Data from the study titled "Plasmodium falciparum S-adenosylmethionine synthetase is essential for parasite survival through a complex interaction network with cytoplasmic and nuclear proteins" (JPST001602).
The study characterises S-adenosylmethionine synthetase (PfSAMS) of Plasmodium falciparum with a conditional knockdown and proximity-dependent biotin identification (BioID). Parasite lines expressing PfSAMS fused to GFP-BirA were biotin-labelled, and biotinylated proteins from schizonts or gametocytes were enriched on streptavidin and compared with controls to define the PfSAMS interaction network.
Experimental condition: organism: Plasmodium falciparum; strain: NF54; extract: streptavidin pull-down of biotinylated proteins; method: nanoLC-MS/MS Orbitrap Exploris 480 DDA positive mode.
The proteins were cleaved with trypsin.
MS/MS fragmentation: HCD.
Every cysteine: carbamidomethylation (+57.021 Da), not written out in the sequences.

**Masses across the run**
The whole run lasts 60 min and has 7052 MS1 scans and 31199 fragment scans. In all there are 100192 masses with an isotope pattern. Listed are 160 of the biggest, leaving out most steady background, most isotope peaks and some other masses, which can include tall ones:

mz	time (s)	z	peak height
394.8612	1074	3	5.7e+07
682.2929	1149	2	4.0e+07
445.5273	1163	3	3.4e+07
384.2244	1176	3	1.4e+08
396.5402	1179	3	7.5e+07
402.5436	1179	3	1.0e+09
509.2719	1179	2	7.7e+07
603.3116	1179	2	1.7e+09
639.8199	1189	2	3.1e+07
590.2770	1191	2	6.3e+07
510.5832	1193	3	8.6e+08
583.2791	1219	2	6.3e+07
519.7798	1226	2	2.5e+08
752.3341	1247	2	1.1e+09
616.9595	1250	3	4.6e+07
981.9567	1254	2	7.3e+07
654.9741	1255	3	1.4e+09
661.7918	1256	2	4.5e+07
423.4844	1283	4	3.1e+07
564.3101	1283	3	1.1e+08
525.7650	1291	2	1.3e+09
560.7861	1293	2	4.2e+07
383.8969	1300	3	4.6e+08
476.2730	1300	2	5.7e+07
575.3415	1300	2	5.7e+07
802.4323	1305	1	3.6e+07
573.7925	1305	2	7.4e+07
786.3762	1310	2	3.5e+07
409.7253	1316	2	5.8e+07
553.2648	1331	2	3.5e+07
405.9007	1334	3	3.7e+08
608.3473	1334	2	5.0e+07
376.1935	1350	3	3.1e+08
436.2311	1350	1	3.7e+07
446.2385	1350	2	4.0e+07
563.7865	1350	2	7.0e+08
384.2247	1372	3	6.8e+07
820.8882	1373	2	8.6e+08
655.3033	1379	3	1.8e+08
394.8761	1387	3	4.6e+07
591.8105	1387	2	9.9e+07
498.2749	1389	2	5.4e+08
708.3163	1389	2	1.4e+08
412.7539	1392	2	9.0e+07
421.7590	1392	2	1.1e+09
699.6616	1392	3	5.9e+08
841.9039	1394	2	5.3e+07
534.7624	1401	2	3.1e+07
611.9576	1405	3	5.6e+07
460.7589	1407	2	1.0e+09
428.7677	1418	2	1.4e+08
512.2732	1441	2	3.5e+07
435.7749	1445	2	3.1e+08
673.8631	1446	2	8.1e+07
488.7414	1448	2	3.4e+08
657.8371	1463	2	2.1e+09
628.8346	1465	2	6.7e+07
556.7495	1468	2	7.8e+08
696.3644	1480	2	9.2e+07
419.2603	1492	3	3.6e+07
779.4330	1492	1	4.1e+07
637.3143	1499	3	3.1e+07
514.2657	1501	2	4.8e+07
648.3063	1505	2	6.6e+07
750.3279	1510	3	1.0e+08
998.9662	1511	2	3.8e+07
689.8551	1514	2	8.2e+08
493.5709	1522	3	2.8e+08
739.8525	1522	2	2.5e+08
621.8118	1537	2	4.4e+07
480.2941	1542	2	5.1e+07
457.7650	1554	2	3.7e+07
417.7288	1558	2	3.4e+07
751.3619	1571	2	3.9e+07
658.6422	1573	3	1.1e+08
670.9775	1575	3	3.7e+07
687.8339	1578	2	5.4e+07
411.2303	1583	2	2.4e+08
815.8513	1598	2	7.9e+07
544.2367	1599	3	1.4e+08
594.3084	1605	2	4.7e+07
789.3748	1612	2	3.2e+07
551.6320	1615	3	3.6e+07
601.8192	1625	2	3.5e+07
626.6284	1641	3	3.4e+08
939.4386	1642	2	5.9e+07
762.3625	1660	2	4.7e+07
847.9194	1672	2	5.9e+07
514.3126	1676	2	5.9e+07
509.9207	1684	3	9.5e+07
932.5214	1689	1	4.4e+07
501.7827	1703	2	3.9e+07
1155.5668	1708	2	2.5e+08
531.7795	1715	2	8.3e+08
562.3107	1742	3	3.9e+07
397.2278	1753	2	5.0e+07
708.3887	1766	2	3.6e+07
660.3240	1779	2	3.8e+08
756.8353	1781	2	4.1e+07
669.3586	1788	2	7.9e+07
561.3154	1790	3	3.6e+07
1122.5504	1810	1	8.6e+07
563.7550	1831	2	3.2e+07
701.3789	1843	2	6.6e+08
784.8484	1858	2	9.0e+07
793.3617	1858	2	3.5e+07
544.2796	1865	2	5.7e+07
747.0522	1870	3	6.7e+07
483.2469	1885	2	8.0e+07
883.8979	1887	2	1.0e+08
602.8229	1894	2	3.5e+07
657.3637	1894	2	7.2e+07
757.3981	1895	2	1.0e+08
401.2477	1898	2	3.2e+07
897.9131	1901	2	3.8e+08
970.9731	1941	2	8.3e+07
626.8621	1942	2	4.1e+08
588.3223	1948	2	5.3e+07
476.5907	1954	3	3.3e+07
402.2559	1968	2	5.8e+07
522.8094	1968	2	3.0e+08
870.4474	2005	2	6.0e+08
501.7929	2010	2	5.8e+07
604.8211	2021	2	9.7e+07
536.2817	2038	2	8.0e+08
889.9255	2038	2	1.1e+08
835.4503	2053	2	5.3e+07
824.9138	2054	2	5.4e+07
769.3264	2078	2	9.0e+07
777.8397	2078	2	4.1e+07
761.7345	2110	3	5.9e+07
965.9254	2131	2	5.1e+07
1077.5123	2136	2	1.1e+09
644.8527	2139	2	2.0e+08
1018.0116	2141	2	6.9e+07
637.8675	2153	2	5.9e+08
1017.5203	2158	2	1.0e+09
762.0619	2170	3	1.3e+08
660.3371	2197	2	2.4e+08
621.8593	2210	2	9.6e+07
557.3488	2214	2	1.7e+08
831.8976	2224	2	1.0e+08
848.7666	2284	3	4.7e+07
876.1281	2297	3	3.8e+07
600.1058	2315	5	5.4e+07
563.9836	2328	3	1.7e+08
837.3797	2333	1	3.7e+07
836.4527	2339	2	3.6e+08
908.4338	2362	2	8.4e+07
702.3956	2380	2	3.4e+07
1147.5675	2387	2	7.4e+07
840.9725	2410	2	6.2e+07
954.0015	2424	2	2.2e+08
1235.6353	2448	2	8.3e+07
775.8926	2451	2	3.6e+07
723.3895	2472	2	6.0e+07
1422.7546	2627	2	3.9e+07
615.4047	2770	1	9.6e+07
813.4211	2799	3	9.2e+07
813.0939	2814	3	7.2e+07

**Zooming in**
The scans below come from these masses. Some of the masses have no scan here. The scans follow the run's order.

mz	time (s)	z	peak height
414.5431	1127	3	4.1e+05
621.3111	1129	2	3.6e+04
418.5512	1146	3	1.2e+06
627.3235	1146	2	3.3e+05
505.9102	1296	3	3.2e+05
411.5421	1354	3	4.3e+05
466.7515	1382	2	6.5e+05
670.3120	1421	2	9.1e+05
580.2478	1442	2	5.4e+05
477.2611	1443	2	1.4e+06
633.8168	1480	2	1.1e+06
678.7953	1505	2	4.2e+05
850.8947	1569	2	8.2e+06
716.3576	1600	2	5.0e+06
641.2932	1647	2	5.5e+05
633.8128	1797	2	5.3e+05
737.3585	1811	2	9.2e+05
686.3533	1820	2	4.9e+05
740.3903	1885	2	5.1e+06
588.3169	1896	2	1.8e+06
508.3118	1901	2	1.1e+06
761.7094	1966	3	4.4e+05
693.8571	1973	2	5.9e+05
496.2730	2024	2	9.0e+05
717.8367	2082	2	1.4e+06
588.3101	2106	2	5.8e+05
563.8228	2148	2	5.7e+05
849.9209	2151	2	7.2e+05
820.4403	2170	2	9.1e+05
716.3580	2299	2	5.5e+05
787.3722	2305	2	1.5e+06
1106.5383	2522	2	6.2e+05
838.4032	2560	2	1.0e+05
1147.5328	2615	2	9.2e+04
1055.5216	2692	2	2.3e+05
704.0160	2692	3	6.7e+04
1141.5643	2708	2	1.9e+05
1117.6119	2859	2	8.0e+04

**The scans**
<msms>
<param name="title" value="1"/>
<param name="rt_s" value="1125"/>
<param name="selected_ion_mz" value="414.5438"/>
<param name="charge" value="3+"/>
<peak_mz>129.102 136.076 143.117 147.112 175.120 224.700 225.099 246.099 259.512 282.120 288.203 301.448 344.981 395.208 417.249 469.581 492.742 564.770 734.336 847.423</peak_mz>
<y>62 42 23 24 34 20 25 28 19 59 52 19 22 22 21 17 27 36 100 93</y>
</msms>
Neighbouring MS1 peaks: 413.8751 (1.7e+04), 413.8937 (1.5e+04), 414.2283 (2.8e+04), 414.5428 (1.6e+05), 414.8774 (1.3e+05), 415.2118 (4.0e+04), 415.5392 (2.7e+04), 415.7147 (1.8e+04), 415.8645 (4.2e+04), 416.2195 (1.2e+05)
What each peak is:
y1+ +R	175.120
y2+ +I	288.203
y3+ +E	417.249
y6+ +SDD	734.336
y7+ +L	847.423
y8++ +H	492.742
y10++ +GS	564.770
b4+	395.208
a2+	143.117
SH internal	225.099
GSH internal	282.120
Likeliest peptide: IGSHLSDDEIR (confidence 99%)

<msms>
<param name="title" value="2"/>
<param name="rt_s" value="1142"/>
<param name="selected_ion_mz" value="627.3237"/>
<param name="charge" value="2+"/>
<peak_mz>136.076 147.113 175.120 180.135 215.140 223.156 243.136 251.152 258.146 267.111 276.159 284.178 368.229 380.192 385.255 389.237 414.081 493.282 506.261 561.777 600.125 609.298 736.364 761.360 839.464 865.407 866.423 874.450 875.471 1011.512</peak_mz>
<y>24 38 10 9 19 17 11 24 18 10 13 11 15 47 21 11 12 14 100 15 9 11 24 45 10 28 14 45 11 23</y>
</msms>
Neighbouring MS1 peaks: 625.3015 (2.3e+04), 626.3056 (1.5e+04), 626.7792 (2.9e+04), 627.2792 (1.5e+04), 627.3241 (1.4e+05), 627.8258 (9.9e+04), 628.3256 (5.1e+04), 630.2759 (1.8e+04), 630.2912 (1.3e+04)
What each peak is:
y1+ +K	147.113
y2+ +E	276.159
y3+ +L	389.237
y6+ +NEE	761.360
y7+ +I	874.450
y8+ +H	1011.512
y8++	506.261
b2+ +IE	243.136
b3+ +H	380.192
b4+ +I	493.282
b6+ +NE	736.364
b7+ +E	865.407
y2-H2O+	258.146
y9-H2O++	561.777
a2+	215.140
HI-CO internal	223.156
HI internal	251.152
EH internal	267.111
Likeliest peptide: IEHINEELEK (confidence 99%)

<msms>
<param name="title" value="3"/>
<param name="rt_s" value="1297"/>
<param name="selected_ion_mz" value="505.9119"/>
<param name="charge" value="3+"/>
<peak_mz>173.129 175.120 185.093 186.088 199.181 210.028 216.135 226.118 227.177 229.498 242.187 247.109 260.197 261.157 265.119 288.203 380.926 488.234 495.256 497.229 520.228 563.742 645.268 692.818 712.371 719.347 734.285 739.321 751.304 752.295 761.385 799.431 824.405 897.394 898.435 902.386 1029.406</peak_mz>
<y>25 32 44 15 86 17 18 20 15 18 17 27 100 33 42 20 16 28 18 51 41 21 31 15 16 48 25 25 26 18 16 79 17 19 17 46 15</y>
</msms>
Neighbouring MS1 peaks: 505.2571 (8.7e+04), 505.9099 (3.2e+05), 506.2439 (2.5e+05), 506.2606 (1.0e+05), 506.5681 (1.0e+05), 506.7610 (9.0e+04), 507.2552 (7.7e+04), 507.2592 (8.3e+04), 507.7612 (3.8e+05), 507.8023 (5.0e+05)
What each peak is:
y2+ +NK	261.157
y4+ +AY	495.256
y6+ +ED	739.321
y7+ +Y	902.386
y8++ +H	520.228
y9++ +S	563.742
y10++ +Y	645.268
b2+ +LL	227.177
y11-H2O++	692.818
a2+	199.181
Likeliest peptide: LLYSHYEDAYNK (confidence 99%)

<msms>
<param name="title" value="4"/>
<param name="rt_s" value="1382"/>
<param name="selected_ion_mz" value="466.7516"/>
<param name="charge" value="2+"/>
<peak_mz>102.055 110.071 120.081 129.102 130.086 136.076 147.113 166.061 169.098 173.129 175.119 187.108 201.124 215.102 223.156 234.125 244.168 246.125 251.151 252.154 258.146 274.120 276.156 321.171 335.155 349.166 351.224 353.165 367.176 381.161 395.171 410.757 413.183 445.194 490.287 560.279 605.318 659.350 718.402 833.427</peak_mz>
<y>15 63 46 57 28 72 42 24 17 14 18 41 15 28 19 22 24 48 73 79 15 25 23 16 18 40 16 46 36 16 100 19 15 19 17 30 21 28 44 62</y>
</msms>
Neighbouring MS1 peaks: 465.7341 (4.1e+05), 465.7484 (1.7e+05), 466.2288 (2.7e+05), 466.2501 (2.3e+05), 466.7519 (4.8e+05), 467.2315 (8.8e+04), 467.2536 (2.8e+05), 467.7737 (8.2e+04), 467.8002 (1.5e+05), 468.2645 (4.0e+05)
What each peak is:
y1+ +K	147.113
y2+ +E	276.156
y4+ +TI	490.287
y5+ +D	605.318
y6+ +L	718.402
y7+ +D	833.427
b2+ +VD	215.102
y1-H2O+	129.102
y1-NH3+	130.086
y2-H2O+	258.146
a2+	187.108
DLDT internal	445.194
immonium E	102.055
Likeliest peptide: VDLDTIEK (confidence 99%)

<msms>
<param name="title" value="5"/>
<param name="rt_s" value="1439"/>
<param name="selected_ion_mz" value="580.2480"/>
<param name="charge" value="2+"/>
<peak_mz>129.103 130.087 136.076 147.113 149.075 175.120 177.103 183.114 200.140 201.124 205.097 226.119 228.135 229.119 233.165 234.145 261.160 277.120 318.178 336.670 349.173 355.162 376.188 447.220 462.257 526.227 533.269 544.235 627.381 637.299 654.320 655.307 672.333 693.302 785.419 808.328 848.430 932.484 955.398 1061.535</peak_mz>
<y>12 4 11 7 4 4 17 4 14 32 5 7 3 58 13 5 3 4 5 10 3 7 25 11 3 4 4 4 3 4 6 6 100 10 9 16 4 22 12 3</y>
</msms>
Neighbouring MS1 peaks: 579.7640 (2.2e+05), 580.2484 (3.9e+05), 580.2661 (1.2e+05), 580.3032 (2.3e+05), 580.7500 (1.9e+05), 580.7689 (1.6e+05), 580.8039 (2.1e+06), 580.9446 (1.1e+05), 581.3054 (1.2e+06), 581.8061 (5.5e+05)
What each peak is:
y1+ +R	175.120
y4+ +TQE	533.269
y5+ +C	693.302
y6+ +D	808.328
y7+ +F	955.398
b2+ +GF	205.097
a2+	177.103
Likeliest peptide: GFFDCTQER (confidence 90%)
Another precursor seems to contribute: VEFIPQEGNK [z=2] - y1+ 147.113, b2+ 229.119, y3+ 318.178, b3+ 376.188, y4+ 447.220, y6+ 672.333, y7+ 785.419, y8+ 932.484, y9+ 1061.535

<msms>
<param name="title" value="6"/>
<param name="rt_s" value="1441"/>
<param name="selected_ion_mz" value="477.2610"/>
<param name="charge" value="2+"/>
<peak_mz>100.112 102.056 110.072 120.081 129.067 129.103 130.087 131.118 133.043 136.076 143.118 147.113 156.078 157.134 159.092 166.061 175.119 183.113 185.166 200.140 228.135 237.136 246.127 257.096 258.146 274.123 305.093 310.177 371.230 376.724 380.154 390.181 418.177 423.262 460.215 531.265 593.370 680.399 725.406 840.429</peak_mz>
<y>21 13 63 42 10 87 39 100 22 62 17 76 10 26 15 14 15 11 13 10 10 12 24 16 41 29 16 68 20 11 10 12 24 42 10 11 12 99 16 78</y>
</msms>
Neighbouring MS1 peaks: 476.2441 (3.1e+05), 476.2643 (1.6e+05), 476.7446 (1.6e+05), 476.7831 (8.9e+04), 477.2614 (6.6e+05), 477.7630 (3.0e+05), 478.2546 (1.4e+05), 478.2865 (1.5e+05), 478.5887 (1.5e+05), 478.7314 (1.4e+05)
What each peak is:
y1+ +K	147.113
y2+ +Y	310.177
y3+ +L	423.262
y5+ +GI	593.370
y6+ +S	680.399
y7+ +C	840.429
b2+ +LC	274.123
b4+ +SG	418.177
b5+ +I	531.265
y1-H2O+	129.103
y1-NH3+	130.087
a2+	246.127
a4+	390.181
SGI internal	258.146
CSG internal	305.093
SGIL internal	371.230
immonium C(cam)	133.043
immonium Y	136.076
Likeliest peptide: LCSGILYK (confidence 99%)

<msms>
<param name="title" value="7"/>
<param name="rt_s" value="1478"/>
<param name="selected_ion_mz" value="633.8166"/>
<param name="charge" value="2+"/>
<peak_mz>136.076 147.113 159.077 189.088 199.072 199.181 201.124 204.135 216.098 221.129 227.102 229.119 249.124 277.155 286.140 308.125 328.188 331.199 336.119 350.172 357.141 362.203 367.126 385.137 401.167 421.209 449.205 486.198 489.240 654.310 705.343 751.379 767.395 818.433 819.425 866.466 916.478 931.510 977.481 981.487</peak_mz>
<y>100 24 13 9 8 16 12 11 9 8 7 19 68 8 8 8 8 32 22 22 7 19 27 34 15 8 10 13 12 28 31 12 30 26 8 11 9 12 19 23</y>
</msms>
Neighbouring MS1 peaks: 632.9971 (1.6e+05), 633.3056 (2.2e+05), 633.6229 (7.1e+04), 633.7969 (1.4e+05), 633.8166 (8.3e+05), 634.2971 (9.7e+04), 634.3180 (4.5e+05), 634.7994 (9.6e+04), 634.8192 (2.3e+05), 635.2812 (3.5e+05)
What each peak is:
y1+ +K	147.113
y3+ +SQ	362.203
y5+ +YE	654.310
y6+ +I	767.395
y7+ +V	866.466
y8+ +D	981.487
b3+ +GDI	286.140
b4+ +D	401.167
IDV internal	328.188
immonium Y	136.076
Likeliest peptide: GDIDVIYESQK (confidence 99%)

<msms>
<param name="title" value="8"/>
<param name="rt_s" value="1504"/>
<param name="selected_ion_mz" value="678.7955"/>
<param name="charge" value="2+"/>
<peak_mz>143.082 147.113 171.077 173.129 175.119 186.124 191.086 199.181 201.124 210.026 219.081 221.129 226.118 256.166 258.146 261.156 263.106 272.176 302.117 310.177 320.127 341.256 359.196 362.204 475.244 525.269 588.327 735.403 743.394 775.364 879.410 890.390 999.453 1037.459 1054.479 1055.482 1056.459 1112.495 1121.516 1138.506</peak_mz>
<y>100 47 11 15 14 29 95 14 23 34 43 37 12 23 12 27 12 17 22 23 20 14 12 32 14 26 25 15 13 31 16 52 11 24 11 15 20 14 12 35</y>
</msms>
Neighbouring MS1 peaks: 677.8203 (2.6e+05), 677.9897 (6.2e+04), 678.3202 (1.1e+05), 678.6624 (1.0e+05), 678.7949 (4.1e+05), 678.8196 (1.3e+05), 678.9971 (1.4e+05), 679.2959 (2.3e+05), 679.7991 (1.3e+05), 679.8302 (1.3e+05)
What each peak is:
y1+ +K	147.113
y2+ +N	261.156
y3+ +T	362.204
y4+ +Y	525.269
y6+ +SY	775.364
y7+ +D	890.390
y8+ +F	1037.459
y9+ +T	1138.506
b2+ +SM	219.081
b3+ +T	320.127
b3-H2O+	302.117
a2+	191.086
Likeliest peptide: SMTFDSYYTNK (confidence 99%)

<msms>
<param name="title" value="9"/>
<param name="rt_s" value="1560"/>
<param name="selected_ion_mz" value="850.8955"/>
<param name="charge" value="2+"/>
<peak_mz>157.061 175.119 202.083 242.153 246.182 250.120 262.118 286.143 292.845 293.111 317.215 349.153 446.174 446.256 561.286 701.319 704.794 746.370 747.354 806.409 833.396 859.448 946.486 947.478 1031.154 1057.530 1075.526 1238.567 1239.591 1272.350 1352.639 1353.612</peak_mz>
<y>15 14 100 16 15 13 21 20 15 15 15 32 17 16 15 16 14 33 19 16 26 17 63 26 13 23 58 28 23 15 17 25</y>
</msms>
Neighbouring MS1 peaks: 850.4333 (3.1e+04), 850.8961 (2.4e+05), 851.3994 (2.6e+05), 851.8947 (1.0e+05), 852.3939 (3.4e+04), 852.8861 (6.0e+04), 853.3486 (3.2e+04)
What each peak is:
y2+ +VK	246.182
y3+ +A	317.215
y4+ +E	446.256
y5+ +D	561.286
y7+ +NA	746.370
y8+ +I	859.448
y9+ +S	946.486
y10+ +E	1075.526
y11+ +Y	1238.567
y12+ +N	1352.639
b2+ +SN	202.083
b3+ +F	349.153
y10-H2O+	1057.530
b4-NH3+	446.174
NF internal	262.118
YE internal	293.111
Likeliest peptide: SNFNYESINADEAVK (confidence 99%)

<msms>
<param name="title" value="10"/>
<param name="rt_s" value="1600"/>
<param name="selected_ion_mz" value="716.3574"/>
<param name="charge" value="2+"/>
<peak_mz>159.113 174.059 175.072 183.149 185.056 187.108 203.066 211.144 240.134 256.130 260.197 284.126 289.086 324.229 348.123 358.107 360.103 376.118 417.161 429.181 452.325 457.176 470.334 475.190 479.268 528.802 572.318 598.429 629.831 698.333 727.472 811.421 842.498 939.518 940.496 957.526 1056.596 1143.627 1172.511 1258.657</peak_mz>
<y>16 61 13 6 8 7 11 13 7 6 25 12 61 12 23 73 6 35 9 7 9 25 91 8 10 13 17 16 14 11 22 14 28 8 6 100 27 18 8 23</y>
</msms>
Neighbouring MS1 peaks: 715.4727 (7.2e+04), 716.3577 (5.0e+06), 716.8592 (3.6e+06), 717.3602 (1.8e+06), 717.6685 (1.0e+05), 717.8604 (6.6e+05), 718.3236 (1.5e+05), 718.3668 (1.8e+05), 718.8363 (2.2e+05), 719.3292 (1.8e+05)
What each peak is:
y2+ +IK	260.197
y4+ +PI	470.334
y5+ +K	598.429
y6+ +E	727.472
y7+ +D	842.498
y8+ +D	957.526
y8++	479.268
y9+ +V	1056.596
y9++	528.802
y10+ +S	1143.627
y10++	572.318
y11+ +D	1258.657
y11++	629.831
b1+ +(ac)-M	174.059
b2+ +D	289.086
b3+ +S	376.118
b4+ +V	475.190
b10+	1172.511
y4-H2O+	452.325
y8-H2O+	939.518
y8-NH3+	940.496
b3-H2O+	358.107
b4-H2O+	457.176
a3+	348.123
SV-CO internal	159.113
DS-CO internal	175.072
PI-CO internal	183.149
DS-H2O internal	185.056
SV internal	187.108
DS internal	203.066
PI internal	211.144
PII internal	324.229
DDE internal	360.103
DSVD internal	417.161
Likeliest peptide: (ac)-MDSVDDEKPIIK (confidence 99%)

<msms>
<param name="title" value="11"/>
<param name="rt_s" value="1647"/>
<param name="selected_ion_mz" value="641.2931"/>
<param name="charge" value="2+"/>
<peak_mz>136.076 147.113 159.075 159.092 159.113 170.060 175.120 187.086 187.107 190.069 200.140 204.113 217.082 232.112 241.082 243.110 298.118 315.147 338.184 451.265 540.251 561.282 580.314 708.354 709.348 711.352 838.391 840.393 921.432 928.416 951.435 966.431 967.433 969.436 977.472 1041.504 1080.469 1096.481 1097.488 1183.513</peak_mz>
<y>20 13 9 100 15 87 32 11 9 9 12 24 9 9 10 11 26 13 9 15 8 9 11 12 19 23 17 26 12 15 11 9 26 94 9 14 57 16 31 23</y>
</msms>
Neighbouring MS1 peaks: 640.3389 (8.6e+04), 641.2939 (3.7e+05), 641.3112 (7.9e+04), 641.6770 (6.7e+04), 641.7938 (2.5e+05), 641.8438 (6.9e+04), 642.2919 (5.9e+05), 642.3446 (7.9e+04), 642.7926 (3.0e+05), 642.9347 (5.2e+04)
What each peak is:
y1+ +R	175.120
y4+ +EAW	561.282
y5+ +F	708.354
y7+ +EE	966.431
b2+ +VS	187.107
a2+	159.113
immonium W	159.092
Likeliest peptide: VSEEEFEAWR (confidence 99%)

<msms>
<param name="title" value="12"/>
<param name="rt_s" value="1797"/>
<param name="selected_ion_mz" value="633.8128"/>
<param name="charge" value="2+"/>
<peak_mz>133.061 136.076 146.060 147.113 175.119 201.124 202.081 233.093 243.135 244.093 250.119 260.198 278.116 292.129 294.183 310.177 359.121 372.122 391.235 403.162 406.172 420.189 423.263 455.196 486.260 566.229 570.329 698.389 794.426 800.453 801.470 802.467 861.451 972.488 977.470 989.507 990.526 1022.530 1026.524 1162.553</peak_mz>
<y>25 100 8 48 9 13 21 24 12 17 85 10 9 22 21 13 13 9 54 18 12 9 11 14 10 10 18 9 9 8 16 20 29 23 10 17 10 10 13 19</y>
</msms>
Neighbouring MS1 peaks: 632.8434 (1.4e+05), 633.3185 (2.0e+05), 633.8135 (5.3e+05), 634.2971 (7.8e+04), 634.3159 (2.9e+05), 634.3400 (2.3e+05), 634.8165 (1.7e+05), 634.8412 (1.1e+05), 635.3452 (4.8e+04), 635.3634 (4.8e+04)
What each peak is:
y1+ +K	147.113
y2+ +F	294.183
y4+ +YL	570.329
y5+ +Q	698.389
y6+ +Y	861.451
y7+ +Q	989.507
b2+ +NY	278.116
b3+ +Q	406.172
y7-NH3+	972.488
a2+	250.119
YQ internal	292.129
QYQ internal	420.189
YQY internal	455.196
immonium Y	136.076
Likeliest peptide: NYQYQYLFK (confidence 99%)

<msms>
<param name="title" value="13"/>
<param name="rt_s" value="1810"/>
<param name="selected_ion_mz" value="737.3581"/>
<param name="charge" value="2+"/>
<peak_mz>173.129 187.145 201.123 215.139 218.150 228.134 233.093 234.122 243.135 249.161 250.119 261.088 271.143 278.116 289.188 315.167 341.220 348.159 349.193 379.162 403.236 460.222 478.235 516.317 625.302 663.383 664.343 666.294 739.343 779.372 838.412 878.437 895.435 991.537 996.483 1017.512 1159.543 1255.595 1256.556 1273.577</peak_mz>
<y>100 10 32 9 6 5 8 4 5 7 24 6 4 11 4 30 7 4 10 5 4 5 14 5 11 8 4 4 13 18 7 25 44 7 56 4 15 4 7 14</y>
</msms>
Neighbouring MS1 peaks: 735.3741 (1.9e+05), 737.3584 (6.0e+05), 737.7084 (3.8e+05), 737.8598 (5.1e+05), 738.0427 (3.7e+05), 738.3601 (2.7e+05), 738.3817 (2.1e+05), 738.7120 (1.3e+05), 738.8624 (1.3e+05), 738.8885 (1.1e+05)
What each peak is:
y3+ +AMK	349.193
y5+ +FE	625.302
y6+ +N	739.343
y7+ +V	838.412
y8+ +G	895.435
y10+ +YT	1159.543
y11+ +N	1273.577
b2+ +SI	201.123
b3+ +N	315.167
b4+ +Y	478.235
b9+	996.483
y11-H2O+	1255.595
y11-NH3+	1256.556
b4-H2O+	460.222
a2+	173.129
IN internal	228.134
NY-CO internal	250.119
GVN internal	271.143
NY internal	278.116
NYT internal	379.162
Likeliest peptide: SINYTGVNFEAMK (confidence 99%)

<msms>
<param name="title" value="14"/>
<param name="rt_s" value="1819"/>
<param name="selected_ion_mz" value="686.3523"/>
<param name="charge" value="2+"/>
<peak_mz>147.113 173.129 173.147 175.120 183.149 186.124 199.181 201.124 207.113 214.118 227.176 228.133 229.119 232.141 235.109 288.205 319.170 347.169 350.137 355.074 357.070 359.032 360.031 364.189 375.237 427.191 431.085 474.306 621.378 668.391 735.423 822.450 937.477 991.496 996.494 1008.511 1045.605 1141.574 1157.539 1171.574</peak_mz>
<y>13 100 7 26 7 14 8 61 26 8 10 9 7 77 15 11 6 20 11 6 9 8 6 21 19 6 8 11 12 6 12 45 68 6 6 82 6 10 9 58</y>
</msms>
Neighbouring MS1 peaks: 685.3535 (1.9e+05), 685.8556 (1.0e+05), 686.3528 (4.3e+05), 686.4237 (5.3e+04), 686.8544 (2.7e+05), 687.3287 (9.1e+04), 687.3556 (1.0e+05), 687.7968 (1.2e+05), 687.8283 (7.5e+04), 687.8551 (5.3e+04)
What each peak is:
y1+ +R	175.120
y2+ +I	288.205
y3+ +S	375.237
y4+ +V	474.306
y5+ +F	621.378
y6+ +N	735.423
y7+ +S	822.450
y8+ +D	937.477
y9+ +A	1008.511
y10+ +Y	1171.574
b2+ +SL	201.124
b3+ +Y	364.189
y9-NH3+	991.496
a2+	173.129
YA-CO internal	207.113
YA internal	235.109
YAD internal	350.137
Likeliest peptide: SLYADSNFVSIR (confidence 99%)

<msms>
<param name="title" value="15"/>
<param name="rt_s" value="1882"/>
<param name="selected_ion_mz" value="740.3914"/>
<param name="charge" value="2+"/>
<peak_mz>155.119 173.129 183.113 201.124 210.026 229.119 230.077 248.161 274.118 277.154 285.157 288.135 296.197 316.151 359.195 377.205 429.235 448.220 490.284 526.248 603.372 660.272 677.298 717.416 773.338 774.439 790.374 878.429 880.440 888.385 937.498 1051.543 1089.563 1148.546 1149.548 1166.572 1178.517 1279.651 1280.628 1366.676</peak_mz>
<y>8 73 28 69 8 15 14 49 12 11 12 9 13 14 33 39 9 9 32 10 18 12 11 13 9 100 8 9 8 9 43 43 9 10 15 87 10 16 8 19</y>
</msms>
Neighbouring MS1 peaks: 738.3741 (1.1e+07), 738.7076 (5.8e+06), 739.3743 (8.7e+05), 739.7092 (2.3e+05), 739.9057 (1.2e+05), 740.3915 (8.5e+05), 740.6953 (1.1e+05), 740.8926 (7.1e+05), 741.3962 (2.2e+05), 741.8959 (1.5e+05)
What each peak is:
y2+ +TK	248.161
y3+ +E	377.205
y4+ +I	490.284
y5+ +L	603.372
y6+ +N	717.416
y7+ +G	774.439
y8+ +Y	937.498
y9+ +N	1051.543
y10+ +D	1166.572
y11+ +I	1279.651
y12+ +S	1366.676
b2+ +LS	201.124
b4+ +ID	429.235
y3-H2O+	359.195
y10-H2O+	1148.546
y10-NH3+	1149.548
b2-H2O+	183.113
b3-H2O+	296.197
b5-NH3+	526.248
a2+	173.129
ID internal	229.119
DN internal	230.077
GNL internal	285.157
SID internal	316.151
YGNL internal	448.220
Likeliest peptide: LSIDNYGNLIETK (confidence 99%)

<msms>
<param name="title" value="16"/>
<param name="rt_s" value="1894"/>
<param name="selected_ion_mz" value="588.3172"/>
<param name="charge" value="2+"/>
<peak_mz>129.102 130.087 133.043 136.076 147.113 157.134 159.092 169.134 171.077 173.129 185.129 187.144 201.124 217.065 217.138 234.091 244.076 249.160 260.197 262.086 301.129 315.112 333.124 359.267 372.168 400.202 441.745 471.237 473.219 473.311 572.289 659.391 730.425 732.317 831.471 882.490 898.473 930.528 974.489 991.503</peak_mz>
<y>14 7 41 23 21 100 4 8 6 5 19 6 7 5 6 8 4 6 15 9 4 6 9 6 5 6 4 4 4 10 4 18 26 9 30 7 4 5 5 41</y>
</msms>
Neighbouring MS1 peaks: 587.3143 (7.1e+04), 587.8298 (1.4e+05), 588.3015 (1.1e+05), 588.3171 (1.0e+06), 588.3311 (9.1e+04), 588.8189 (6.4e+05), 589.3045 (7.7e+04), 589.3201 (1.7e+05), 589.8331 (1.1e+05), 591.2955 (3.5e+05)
What each peak is:
y1+ +K	147.113
y2+ +L	260.197
y3+ +V	359.267
y4+ +N	473.311
y5+ +W	659.391
y6+ +A	730.425
y7+ +T	831.471
y8+ +C	991.503
b2+ +AI	185.129
y1-H2O+	129.102
y1-NH3+	130.087
y8-NH3+	974.489
a2+	157.134
CT-CO internal	234.091
CT-H2O internal	244.076
CT internal	262.086
WN internal	301.129
CTA-H2O internal	315.112
CTA internal	333.124
AWN internal	372.168
AWNV internal	471.237
immonium C(cam)	133.043
immonium W	159.092
Likeliest peptide: AICTAWNVLK (confidence 99%)

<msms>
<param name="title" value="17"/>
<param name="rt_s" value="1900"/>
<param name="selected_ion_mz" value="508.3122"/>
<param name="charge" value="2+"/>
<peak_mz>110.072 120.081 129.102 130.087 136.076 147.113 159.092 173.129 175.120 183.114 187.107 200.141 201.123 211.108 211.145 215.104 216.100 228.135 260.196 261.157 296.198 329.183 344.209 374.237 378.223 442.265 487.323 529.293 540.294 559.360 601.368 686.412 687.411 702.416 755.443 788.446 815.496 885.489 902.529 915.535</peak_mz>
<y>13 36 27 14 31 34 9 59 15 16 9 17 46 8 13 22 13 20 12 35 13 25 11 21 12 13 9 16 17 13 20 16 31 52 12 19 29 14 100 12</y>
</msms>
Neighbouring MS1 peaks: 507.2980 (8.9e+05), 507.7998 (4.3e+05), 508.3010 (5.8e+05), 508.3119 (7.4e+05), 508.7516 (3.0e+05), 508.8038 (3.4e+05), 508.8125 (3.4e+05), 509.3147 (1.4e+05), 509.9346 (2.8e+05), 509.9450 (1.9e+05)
What each peak is:
y1+ +K	147.113
y2+ +N	261.157
y3+ +I	374.237
y4+ +L	487.323
y5+ +N	601.368
y6+ +T	702.416
y7+ +I	815.496
y8+ +S	902.529
b2+ +IS	201.123
b5+ +ITN	529.293
y1-H2O+	129.102
y1-NH3+	130.087
y8-NH3+	885.489
b2-H2O+	183.114
b3-H2O+	296.198
a2+	173.129
NL-CO internal	200.141
NL internal	228.135
ITN internal	329.183
ITNL internal	442.265
Likeliest peptide: ISITNLINK (confidence 99%)

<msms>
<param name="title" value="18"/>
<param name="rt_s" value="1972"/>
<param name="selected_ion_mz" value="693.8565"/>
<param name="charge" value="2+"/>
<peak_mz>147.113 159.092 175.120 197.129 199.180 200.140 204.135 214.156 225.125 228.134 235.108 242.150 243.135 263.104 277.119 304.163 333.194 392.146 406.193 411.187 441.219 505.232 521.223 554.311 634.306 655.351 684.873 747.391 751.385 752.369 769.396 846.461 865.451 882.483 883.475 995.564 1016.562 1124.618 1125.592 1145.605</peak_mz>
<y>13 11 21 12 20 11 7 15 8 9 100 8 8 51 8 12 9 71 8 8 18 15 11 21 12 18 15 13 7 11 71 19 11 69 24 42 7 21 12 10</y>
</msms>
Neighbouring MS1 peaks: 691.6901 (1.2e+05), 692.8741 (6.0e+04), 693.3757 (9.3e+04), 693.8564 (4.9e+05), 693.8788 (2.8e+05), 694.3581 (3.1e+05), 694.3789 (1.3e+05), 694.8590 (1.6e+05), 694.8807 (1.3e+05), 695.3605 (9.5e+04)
What each peak is:
y1+ +R	175.120
y2+ +E	304.163
y3+ +H	441.219
y4+ +L	554.311
y5+ +T	655.351
y6+ +N	769.396
y7+ +L	882.483
y8+ +L	995.564
y9+ +E	1124.618
b2+ +DF	263.104
b3+ +E	392.146
b4+ +L	505.232
y6-H2O+	751.385
y6-NH3+	752.369
y7-NH3+	865.451
a2+	235.108
LN-CO internal	200.140
EL-H2O internal	225.125
LN internal	228.134
EL internal	243.135
FE internal	277.119
Likeliest peptide: DFELLNTLHER (confidence 99%)
Another precursor seems to contribute: QLEGIVILDSDGK [z=2] - y1+ 147.113, y2+ 204.135, b2+ 242.150, y4+ 406.193, y5+ 521.223, y6+ 634.306, y7+ 747.391, y8+ 846.461, y10+ 1016.562, y11+ 1145.605

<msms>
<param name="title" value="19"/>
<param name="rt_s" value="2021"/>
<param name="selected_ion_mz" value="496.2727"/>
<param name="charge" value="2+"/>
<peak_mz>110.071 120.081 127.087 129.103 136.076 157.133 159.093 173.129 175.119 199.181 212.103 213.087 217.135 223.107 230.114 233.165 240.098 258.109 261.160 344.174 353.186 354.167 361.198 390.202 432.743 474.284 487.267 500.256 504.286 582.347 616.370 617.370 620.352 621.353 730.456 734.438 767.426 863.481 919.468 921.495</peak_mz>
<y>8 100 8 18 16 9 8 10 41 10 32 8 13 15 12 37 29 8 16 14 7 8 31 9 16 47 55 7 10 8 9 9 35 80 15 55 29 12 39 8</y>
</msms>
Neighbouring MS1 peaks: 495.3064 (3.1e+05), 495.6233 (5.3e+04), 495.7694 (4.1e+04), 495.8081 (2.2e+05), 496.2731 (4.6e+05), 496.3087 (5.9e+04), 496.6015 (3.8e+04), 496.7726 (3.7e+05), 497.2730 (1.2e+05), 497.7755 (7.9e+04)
What each peak is:
y1+ +R	175.119
y2+ +W	361.198
y3+ +L	474.284
y4+ +F	621.353
y5+ +I	734.438
y6+ +E	863.481
b2+ +QE	258.109
y2-NH3+	344.174
b2-H2O+	240.098
b3-H2O+	353.186
b3-NH3+	354.167
b4-H2O+	500.256
a2+	230.114
precursor-H2O++	487.267
IF-CO internal	233.165
IF internal	261.160
EIF internal	390.202
immonium F	120.081
immonium W	159.093
Likeliest peptide: QEIFLWR (confidence 99%)

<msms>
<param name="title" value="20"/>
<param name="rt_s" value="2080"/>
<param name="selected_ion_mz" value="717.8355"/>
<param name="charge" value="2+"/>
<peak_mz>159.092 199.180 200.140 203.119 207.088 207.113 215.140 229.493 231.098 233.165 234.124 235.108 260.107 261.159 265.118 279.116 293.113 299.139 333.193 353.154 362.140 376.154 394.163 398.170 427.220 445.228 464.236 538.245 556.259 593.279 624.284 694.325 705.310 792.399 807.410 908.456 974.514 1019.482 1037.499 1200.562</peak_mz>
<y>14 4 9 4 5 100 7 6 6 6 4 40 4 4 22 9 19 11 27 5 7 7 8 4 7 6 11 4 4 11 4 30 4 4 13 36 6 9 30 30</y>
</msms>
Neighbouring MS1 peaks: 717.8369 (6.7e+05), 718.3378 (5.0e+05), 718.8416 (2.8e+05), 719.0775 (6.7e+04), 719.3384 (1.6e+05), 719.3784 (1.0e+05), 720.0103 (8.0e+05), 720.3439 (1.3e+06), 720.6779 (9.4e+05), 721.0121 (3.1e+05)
What each peak is:
y2+ +WK	333.193
y3+ +M	464.236
y4+ +E	593.279
y5+ +T	694.325
y6+ +L	807.410
y7+ +T	908.456
y8+ +E	1037.499
y9+ +Y	1200.562
b2+ +AY	235.108
b3+ +Y	398.170
y8-H2O+	1019.482
a2+	207.113
TL internal	215.140
ET internal	231.098
YE-CO internal	265.118
YE internal	293.113
TEM internal	362.140
YET-H2O internal	376.154
YET internal	394.163
ETLT internal	445.228
immonium W	159.092
Likeliest peptide: AYYETLTEMWK (confidence 99%)

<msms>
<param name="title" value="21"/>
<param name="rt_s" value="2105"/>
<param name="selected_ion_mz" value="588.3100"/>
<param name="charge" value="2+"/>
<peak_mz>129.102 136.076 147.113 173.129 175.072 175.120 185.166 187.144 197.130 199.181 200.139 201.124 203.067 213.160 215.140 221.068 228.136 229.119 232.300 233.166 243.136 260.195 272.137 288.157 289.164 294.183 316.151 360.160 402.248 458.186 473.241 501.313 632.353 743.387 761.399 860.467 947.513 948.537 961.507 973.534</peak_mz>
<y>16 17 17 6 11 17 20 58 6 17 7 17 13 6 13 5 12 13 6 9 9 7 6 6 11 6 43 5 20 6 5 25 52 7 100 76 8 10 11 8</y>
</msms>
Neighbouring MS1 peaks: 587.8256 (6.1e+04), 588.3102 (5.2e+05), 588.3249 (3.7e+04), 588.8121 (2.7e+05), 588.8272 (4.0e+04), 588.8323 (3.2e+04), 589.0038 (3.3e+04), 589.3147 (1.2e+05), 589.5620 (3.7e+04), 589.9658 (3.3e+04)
What each peak is:
y1+ +R	175.120
y2+ +N	289.164
y3+ +L	402.248
y4+ +V	501.313
y5+ +M	632.353
y6+ +E	761.399
y7+ +V	860.467
b2+ +SD	203.067
b3+ +I	316.151
y2-NH3+	272.137
y6-H2O+	743.387
a2+	175.072
a3+	288.157
IV-CO internal	185.166
LN-CO internal	200.139
DI-CO internal	201.124
IV internal	213.160
LN internal	228.136
DI internal	229.119
VEM internal	360.160
IVEM internal	473.241
Likeliest peptide: SDIVEMVLNR (confidence 99%)

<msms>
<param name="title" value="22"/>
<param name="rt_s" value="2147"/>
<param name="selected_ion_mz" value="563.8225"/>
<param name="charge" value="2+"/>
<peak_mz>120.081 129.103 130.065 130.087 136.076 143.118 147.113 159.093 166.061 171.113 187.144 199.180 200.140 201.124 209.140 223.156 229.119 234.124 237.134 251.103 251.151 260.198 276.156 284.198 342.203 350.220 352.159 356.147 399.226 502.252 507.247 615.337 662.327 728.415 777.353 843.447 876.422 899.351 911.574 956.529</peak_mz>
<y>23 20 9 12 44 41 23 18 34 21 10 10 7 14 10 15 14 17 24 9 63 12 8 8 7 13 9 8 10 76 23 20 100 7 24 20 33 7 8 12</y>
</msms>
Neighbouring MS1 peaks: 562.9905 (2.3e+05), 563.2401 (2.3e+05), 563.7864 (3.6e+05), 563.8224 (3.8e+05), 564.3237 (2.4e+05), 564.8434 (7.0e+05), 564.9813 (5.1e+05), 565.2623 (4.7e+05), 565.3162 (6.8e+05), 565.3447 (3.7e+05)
What each peak is:
y1+ +K	147.113
y2+ +E	276.156
y4+ +PE	502.252
y5+ +I	615.337
y6+ +I	728.415
y7+ +D	843.447
y8+ +L	956.529
b2+ +GL	171.113
b3+ +L	284.198
b4+ +D	399.226
y1-H2O+	129.103
y1-NH3+	130.087
a2+	143.118
LLD internal	342.203
PEE internal	356.147
Likeliest peptide: GLLDIIPEEK (confidence 99%)
Another precursor seems to contribute: LHVDPENFR [z=2] - b2+ 251.151, b3+ 350.220, y5+ 662.327, y6+ 777.353, y7+ 876.422

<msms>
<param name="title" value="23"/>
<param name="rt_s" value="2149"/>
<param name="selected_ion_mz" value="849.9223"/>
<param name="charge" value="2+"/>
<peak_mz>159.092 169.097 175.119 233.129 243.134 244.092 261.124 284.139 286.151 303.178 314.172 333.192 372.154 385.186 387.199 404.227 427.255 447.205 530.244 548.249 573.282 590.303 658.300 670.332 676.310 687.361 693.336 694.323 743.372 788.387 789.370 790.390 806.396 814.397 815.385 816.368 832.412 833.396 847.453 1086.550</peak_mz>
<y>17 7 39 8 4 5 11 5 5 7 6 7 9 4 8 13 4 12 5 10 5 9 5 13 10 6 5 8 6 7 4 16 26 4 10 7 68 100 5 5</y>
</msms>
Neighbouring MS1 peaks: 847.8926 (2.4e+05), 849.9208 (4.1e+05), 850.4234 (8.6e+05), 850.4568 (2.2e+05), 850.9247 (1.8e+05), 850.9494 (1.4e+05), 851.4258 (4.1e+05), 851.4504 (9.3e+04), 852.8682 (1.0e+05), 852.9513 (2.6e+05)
What each peak is:
y9+	1086.550
b2+ +NE	244.092
b3+ +Q	372.154
Likeliest peptide: NEQIQSYFNDLISK (confidence 60%)

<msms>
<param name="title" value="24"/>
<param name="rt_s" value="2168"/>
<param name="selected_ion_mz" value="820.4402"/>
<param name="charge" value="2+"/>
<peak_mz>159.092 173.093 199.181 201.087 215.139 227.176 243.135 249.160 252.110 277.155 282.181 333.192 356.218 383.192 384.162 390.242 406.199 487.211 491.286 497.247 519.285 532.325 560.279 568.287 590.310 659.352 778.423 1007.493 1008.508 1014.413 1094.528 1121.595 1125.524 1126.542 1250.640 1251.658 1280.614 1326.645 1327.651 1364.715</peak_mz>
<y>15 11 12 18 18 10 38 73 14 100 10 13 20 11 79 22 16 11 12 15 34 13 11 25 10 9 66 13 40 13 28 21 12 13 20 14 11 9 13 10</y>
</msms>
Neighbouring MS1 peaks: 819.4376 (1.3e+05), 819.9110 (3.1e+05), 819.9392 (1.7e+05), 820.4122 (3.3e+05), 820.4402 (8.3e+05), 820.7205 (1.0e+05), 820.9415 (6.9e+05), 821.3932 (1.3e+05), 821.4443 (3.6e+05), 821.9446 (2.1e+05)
What each peak is:
y3+ +HNN	384.162
y4+ +I	497.247
y5+ +A	568.287
y7+ +PI	778.423
y9+ +TE	1008.508
y10+ +I	1121.595
y11+ +E	1250.640
b2+ +YL	277.155
b3+ +I	390.242
b4+ +E	519.285
a2+	249.160
a4+	491.286
LI-CO internal	199.181
IT internal	215.139
LI internal	227.176
IE internal	243.135
HN internal	252.110
PIA internal	282.181
LIE internal	356.218
PIAIH internal	532.325
Likeliest peptide: YLIEITEPIAIHNN (confidence 99%)

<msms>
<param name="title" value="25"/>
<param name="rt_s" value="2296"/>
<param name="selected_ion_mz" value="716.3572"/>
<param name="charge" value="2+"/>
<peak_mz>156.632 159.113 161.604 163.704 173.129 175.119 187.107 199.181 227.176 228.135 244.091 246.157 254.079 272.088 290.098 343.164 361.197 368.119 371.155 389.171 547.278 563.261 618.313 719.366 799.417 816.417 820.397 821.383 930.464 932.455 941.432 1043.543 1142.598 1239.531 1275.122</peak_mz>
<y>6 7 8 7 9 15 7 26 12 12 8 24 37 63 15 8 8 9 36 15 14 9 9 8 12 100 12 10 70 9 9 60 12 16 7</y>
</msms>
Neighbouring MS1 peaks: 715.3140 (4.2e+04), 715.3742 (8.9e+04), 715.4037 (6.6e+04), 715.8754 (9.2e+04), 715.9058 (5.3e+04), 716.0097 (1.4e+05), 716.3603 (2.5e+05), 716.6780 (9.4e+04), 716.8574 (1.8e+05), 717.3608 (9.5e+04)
What each peak is:
y1+ +R	175.119
y2+ +W	361.197
y3+ +W	547.278
y4+ +A	618.313
y5+ +T	719.366
y6+ +P	816.417
y7+ +N	930.464
y8+ +L	1043.543
y9+ +V	1142.598
b3+ +DSS	290.098
b4+ +V	389.171
b3-H2O+	272.088
b4-H2O+	371.155
SV-CO internal	159.113
SV internal	187.107
LN internal	228.135
Likeliest peptide: DSSVLNPTAWWR (confidence 99%)

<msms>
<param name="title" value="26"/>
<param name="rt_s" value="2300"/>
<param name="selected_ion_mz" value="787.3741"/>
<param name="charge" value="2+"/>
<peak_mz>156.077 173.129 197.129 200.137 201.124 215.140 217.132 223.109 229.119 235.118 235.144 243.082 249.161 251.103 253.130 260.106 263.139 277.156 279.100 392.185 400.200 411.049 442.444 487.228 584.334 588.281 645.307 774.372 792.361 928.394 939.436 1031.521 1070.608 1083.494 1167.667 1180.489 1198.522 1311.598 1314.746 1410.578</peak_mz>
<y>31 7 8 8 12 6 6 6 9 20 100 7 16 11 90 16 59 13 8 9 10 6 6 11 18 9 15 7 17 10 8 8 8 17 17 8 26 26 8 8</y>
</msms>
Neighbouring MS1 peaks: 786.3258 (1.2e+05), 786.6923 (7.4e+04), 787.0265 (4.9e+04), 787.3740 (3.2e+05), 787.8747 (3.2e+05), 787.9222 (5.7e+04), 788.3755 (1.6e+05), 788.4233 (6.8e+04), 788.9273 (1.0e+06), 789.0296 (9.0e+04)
What each peak is:
y1+ +H	156.077
y2+ +P	253.130
y3+ +F	400.200
y4+ +S	487.228
y5+ +T	588.281
y6+ +G	645.307
y7+ +F	792.361
y8+ +F	939.436
y10+ +GS	1083.494
y11+ +D	1198.522
y12+ +L	1311.598
b2+ +VY	263.139
y2-H2O+	235.118
a2+	235.144
LD-CO internal	201.124
LD internal	229.119
YL-CO internal	249.161
YL internal	277.156
YLD internal	392.185
Likeliest peptide: VYLDGSFFGTSFPH (confidence 99%)

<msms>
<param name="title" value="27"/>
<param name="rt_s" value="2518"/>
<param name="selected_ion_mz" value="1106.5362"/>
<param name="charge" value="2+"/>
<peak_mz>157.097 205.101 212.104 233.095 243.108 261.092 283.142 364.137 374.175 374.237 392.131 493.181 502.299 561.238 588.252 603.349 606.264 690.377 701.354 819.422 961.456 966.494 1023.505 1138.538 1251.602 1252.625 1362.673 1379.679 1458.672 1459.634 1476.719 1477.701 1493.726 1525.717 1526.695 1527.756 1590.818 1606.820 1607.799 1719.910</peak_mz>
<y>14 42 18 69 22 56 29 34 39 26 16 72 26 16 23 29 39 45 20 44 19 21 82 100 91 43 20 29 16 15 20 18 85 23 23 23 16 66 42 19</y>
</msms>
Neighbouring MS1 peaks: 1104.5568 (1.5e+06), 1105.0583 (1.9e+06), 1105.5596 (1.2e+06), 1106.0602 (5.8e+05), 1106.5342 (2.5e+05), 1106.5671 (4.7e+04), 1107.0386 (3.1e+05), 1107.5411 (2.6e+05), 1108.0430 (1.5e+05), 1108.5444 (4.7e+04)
What each peak is:
y3+ +NIK	374.237
y4+ +Q	502.299
y5+ +T	603.349
y6+ +S	690.377
y7+ +E	819.422
y8+ +F	966.494
y9+ +G	1023.505
y10+ +D	1138.538
y11+ +L	1251.602
y12+ +Q	1379.679
y13+ +N	1493.726
y14+ +L	1606.820
y15+ +L	1719.910
b2+ +TM	233.095
b3+ +M	364.137
b4+ +E	493.181
b5+ +L	606.264
b8+ +LNQ	961.456
y12-NH3+	1362.673
y13-NH3+	1476.719
b5-H2O+	588.252
a2+	205.101
NQ internal	243.108
ME internal	261.092
MEL internal	374.175
MME internal	392.131
Likeliest peptide: TMMELLNQLDGFESTQNIK (confidence 99%)

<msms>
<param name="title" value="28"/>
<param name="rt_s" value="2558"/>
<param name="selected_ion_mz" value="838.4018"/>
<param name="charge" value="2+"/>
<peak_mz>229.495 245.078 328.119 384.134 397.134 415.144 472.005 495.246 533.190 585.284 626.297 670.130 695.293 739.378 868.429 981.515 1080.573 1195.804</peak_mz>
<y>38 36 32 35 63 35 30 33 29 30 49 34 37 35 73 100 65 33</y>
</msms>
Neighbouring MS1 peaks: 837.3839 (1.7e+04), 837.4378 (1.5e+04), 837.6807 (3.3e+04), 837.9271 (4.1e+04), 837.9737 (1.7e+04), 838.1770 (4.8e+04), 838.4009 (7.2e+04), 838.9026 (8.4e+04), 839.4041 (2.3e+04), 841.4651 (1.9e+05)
What each peak is:
y5+	626.297
y6+ +L	739.378
y7+ +E	868.429
y8+ +I	981.515
y9+ +V	1080.573
b2+ +ED	245.078
b6+	695.293
b3-H2O+	328.119
b4-H2O+	415.144
Likeliest peptide: EDTSYVIELMNSFK (confidence 90%)

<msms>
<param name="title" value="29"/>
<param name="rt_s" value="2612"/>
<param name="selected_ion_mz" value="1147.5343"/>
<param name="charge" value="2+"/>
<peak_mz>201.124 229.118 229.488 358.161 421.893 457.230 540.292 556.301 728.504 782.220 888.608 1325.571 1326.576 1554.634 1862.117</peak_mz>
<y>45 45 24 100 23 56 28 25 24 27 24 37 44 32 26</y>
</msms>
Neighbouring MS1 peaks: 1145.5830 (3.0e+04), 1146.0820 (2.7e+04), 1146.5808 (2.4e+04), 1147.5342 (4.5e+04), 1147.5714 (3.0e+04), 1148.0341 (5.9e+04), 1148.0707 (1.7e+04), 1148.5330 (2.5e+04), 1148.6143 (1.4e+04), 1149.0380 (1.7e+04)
What each peak is:
y10+	1325.571
y12+ +ND	1554.634
b2+ +DI	229.118
b3+ +E	358.161
b4+ +V	457.230
b5+ +V	556.301
a2+	201.124
y10+ isotope	1326.576
Likeliest peptide: DIEVVAINDPFM(ox)DLNHLCY (confidence 80%) or DIEVVAINDPFMDLNH(ox)LCY (confidence 5%)
Same sequence; the site is what is uncertain.

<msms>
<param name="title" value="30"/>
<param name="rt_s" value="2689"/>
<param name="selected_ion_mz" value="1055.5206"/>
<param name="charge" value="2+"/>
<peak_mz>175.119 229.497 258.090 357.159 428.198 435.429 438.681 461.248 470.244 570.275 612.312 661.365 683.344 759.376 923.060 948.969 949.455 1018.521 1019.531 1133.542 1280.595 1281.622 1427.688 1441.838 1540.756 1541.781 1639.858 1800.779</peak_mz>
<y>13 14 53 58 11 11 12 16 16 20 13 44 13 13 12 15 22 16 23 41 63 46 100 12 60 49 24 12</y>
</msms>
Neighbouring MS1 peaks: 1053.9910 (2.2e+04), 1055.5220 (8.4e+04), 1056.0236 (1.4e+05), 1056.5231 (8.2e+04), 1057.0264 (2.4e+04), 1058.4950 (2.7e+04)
What each peak is:
y1+ +R	175.119
y4+ +GTQ	461.248
y6+ +SI	661.365
y9+ +ELD	1018.521
y10+ +D	1133.542
y11+ +F	1280.595
y12+ +F	1427.688
y13+ +L	1540.756
y14+ +V	1639.858
y16++ +PC	948.969
b6+	570.275
b7+ +L	683.344
y7-NH3+	759.376
PC internal	258.090
PCV internal	357.159
APCV internal	428.198
PCVL internal	470.244
Likeliest peptide: AAAPCVLFFDELDSIGTQR (confidence 99%)

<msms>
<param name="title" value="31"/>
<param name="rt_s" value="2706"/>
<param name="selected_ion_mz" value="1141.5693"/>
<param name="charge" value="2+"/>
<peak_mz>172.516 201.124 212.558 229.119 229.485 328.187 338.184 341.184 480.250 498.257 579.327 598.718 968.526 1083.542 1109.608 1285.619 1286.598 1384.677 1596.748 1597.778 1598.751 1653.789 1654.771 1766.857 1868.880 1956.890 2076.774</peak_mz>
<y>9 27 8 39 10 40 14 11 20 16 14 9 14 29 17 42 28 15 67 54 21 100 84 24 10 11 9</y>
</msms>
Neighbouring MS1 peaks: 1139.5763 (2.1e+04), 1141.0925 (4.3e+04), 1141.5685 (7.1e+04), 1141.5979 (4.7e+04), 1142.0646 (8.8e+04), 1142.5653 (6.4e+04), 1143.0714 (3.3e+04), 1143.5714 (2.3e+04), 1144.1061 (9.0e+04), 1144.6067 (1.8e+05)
What each peak is:
y2+ +YR	338.184
y4+ +QL	579.327
y7+ +FLE	968.526
y8+ +D	1083.542
y10+ +SD	1285.619
y11+ +V	1384.677
y13+ +PD	1596.748
y14+ +G	1653.789
y15+ +L	1766.857
b2+ +DL	229.119
b3+ +V	328.187
b5-H2O+	498.257
a2+	201.124
Likeliest peptide: DLVSTLGPDVSDDFLEQLYR (confidence 99%)

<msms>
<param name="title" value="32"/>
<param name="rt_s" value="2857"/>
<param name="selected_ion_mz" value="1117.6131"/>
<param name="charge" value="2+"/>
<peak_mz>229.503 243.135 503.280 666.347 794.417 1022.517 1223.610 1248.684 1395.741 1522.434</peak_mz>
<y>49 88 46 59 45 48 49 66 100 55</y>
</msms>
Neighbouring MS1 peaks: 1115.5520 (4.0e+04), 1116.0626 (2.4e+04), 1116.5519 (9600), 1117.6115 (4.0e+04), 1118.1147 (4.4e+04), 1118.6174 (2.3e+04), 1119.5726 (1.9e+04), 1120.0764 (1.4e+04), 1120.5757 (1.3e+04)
What each peak is:
y4+	503.280
y5+ +Y	666.347
y8+ +NEI	1022.517
y10+ +LL	1248.684
y11+ +F	1395.741
b2+ +IE	243.135
Likeliest peptide: IELQQNIFLLNEIYNELK (confidence 90%)

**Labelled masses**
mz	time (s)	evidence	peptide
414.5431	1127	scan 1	IGSHLSDDEIR
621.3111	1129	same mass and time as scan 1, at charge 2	IGSHLSDDEIR
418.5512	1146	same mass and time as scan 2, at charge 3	IEHINEELEK
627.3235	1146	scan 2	IEHINEELEK
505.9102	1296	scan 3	LLYSHYEDAYNK
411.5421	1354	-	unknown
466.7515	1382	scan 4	VDLDTIEK
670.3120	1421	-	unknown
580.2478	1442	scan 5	GFFDCTQER
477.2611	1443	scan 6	LCSGILYK
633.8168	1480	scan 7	GDIDVIYESQK
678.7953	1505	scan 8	SMTFDSYYTNK
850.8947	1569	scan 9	SNFNYESINADEAVK
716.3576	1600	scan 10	(ac)-MDSVDDEKPIIK
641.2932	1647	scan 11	VSEEEFEAWR
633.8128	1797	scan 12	NYQYQYLFK
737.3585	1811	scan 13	SINYTGVNFEAMK
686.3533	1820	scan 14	SLYADSNFVSIR
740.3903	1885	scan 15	LSIDNYGNLIETK
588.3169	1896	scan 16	AICTAWNVLK
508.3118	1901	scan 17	ISITNLINK
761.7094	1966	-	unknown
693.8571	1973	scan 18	DFELLNTLHER
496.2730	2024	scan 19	QEIFLWR
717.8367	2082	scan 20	AYYETLTEMWK
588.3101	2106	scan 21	SDIVEMVLNR
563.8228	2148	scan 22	GLLDIIPEEK
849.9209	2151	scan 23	NEQIQSYFNDLISK (uncertain)
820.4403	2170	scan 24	YLIEITEPIAIHNN
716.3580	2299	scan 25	DSSVLNPTAWWR
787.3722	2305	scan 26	VYLDGSFFGTSFPH
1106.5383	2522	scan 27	TMMELLNQLDGFESTQNIK
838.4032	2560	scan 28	EDTSYVIELMNSFK
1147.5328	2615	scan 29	DIEVVAINDPFM(ox)DLNHLCY (site uncertain)
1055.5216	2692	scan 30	AAAPCVLFFDELDSIGTQR
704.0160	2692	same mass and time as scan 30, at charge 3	AAAPCVLFFDELDSIGTQR
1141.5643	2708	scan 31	DLVSTLGPDVSDDFLEQLYR
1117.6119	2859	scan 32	IELQQNIFLLNEIYNELK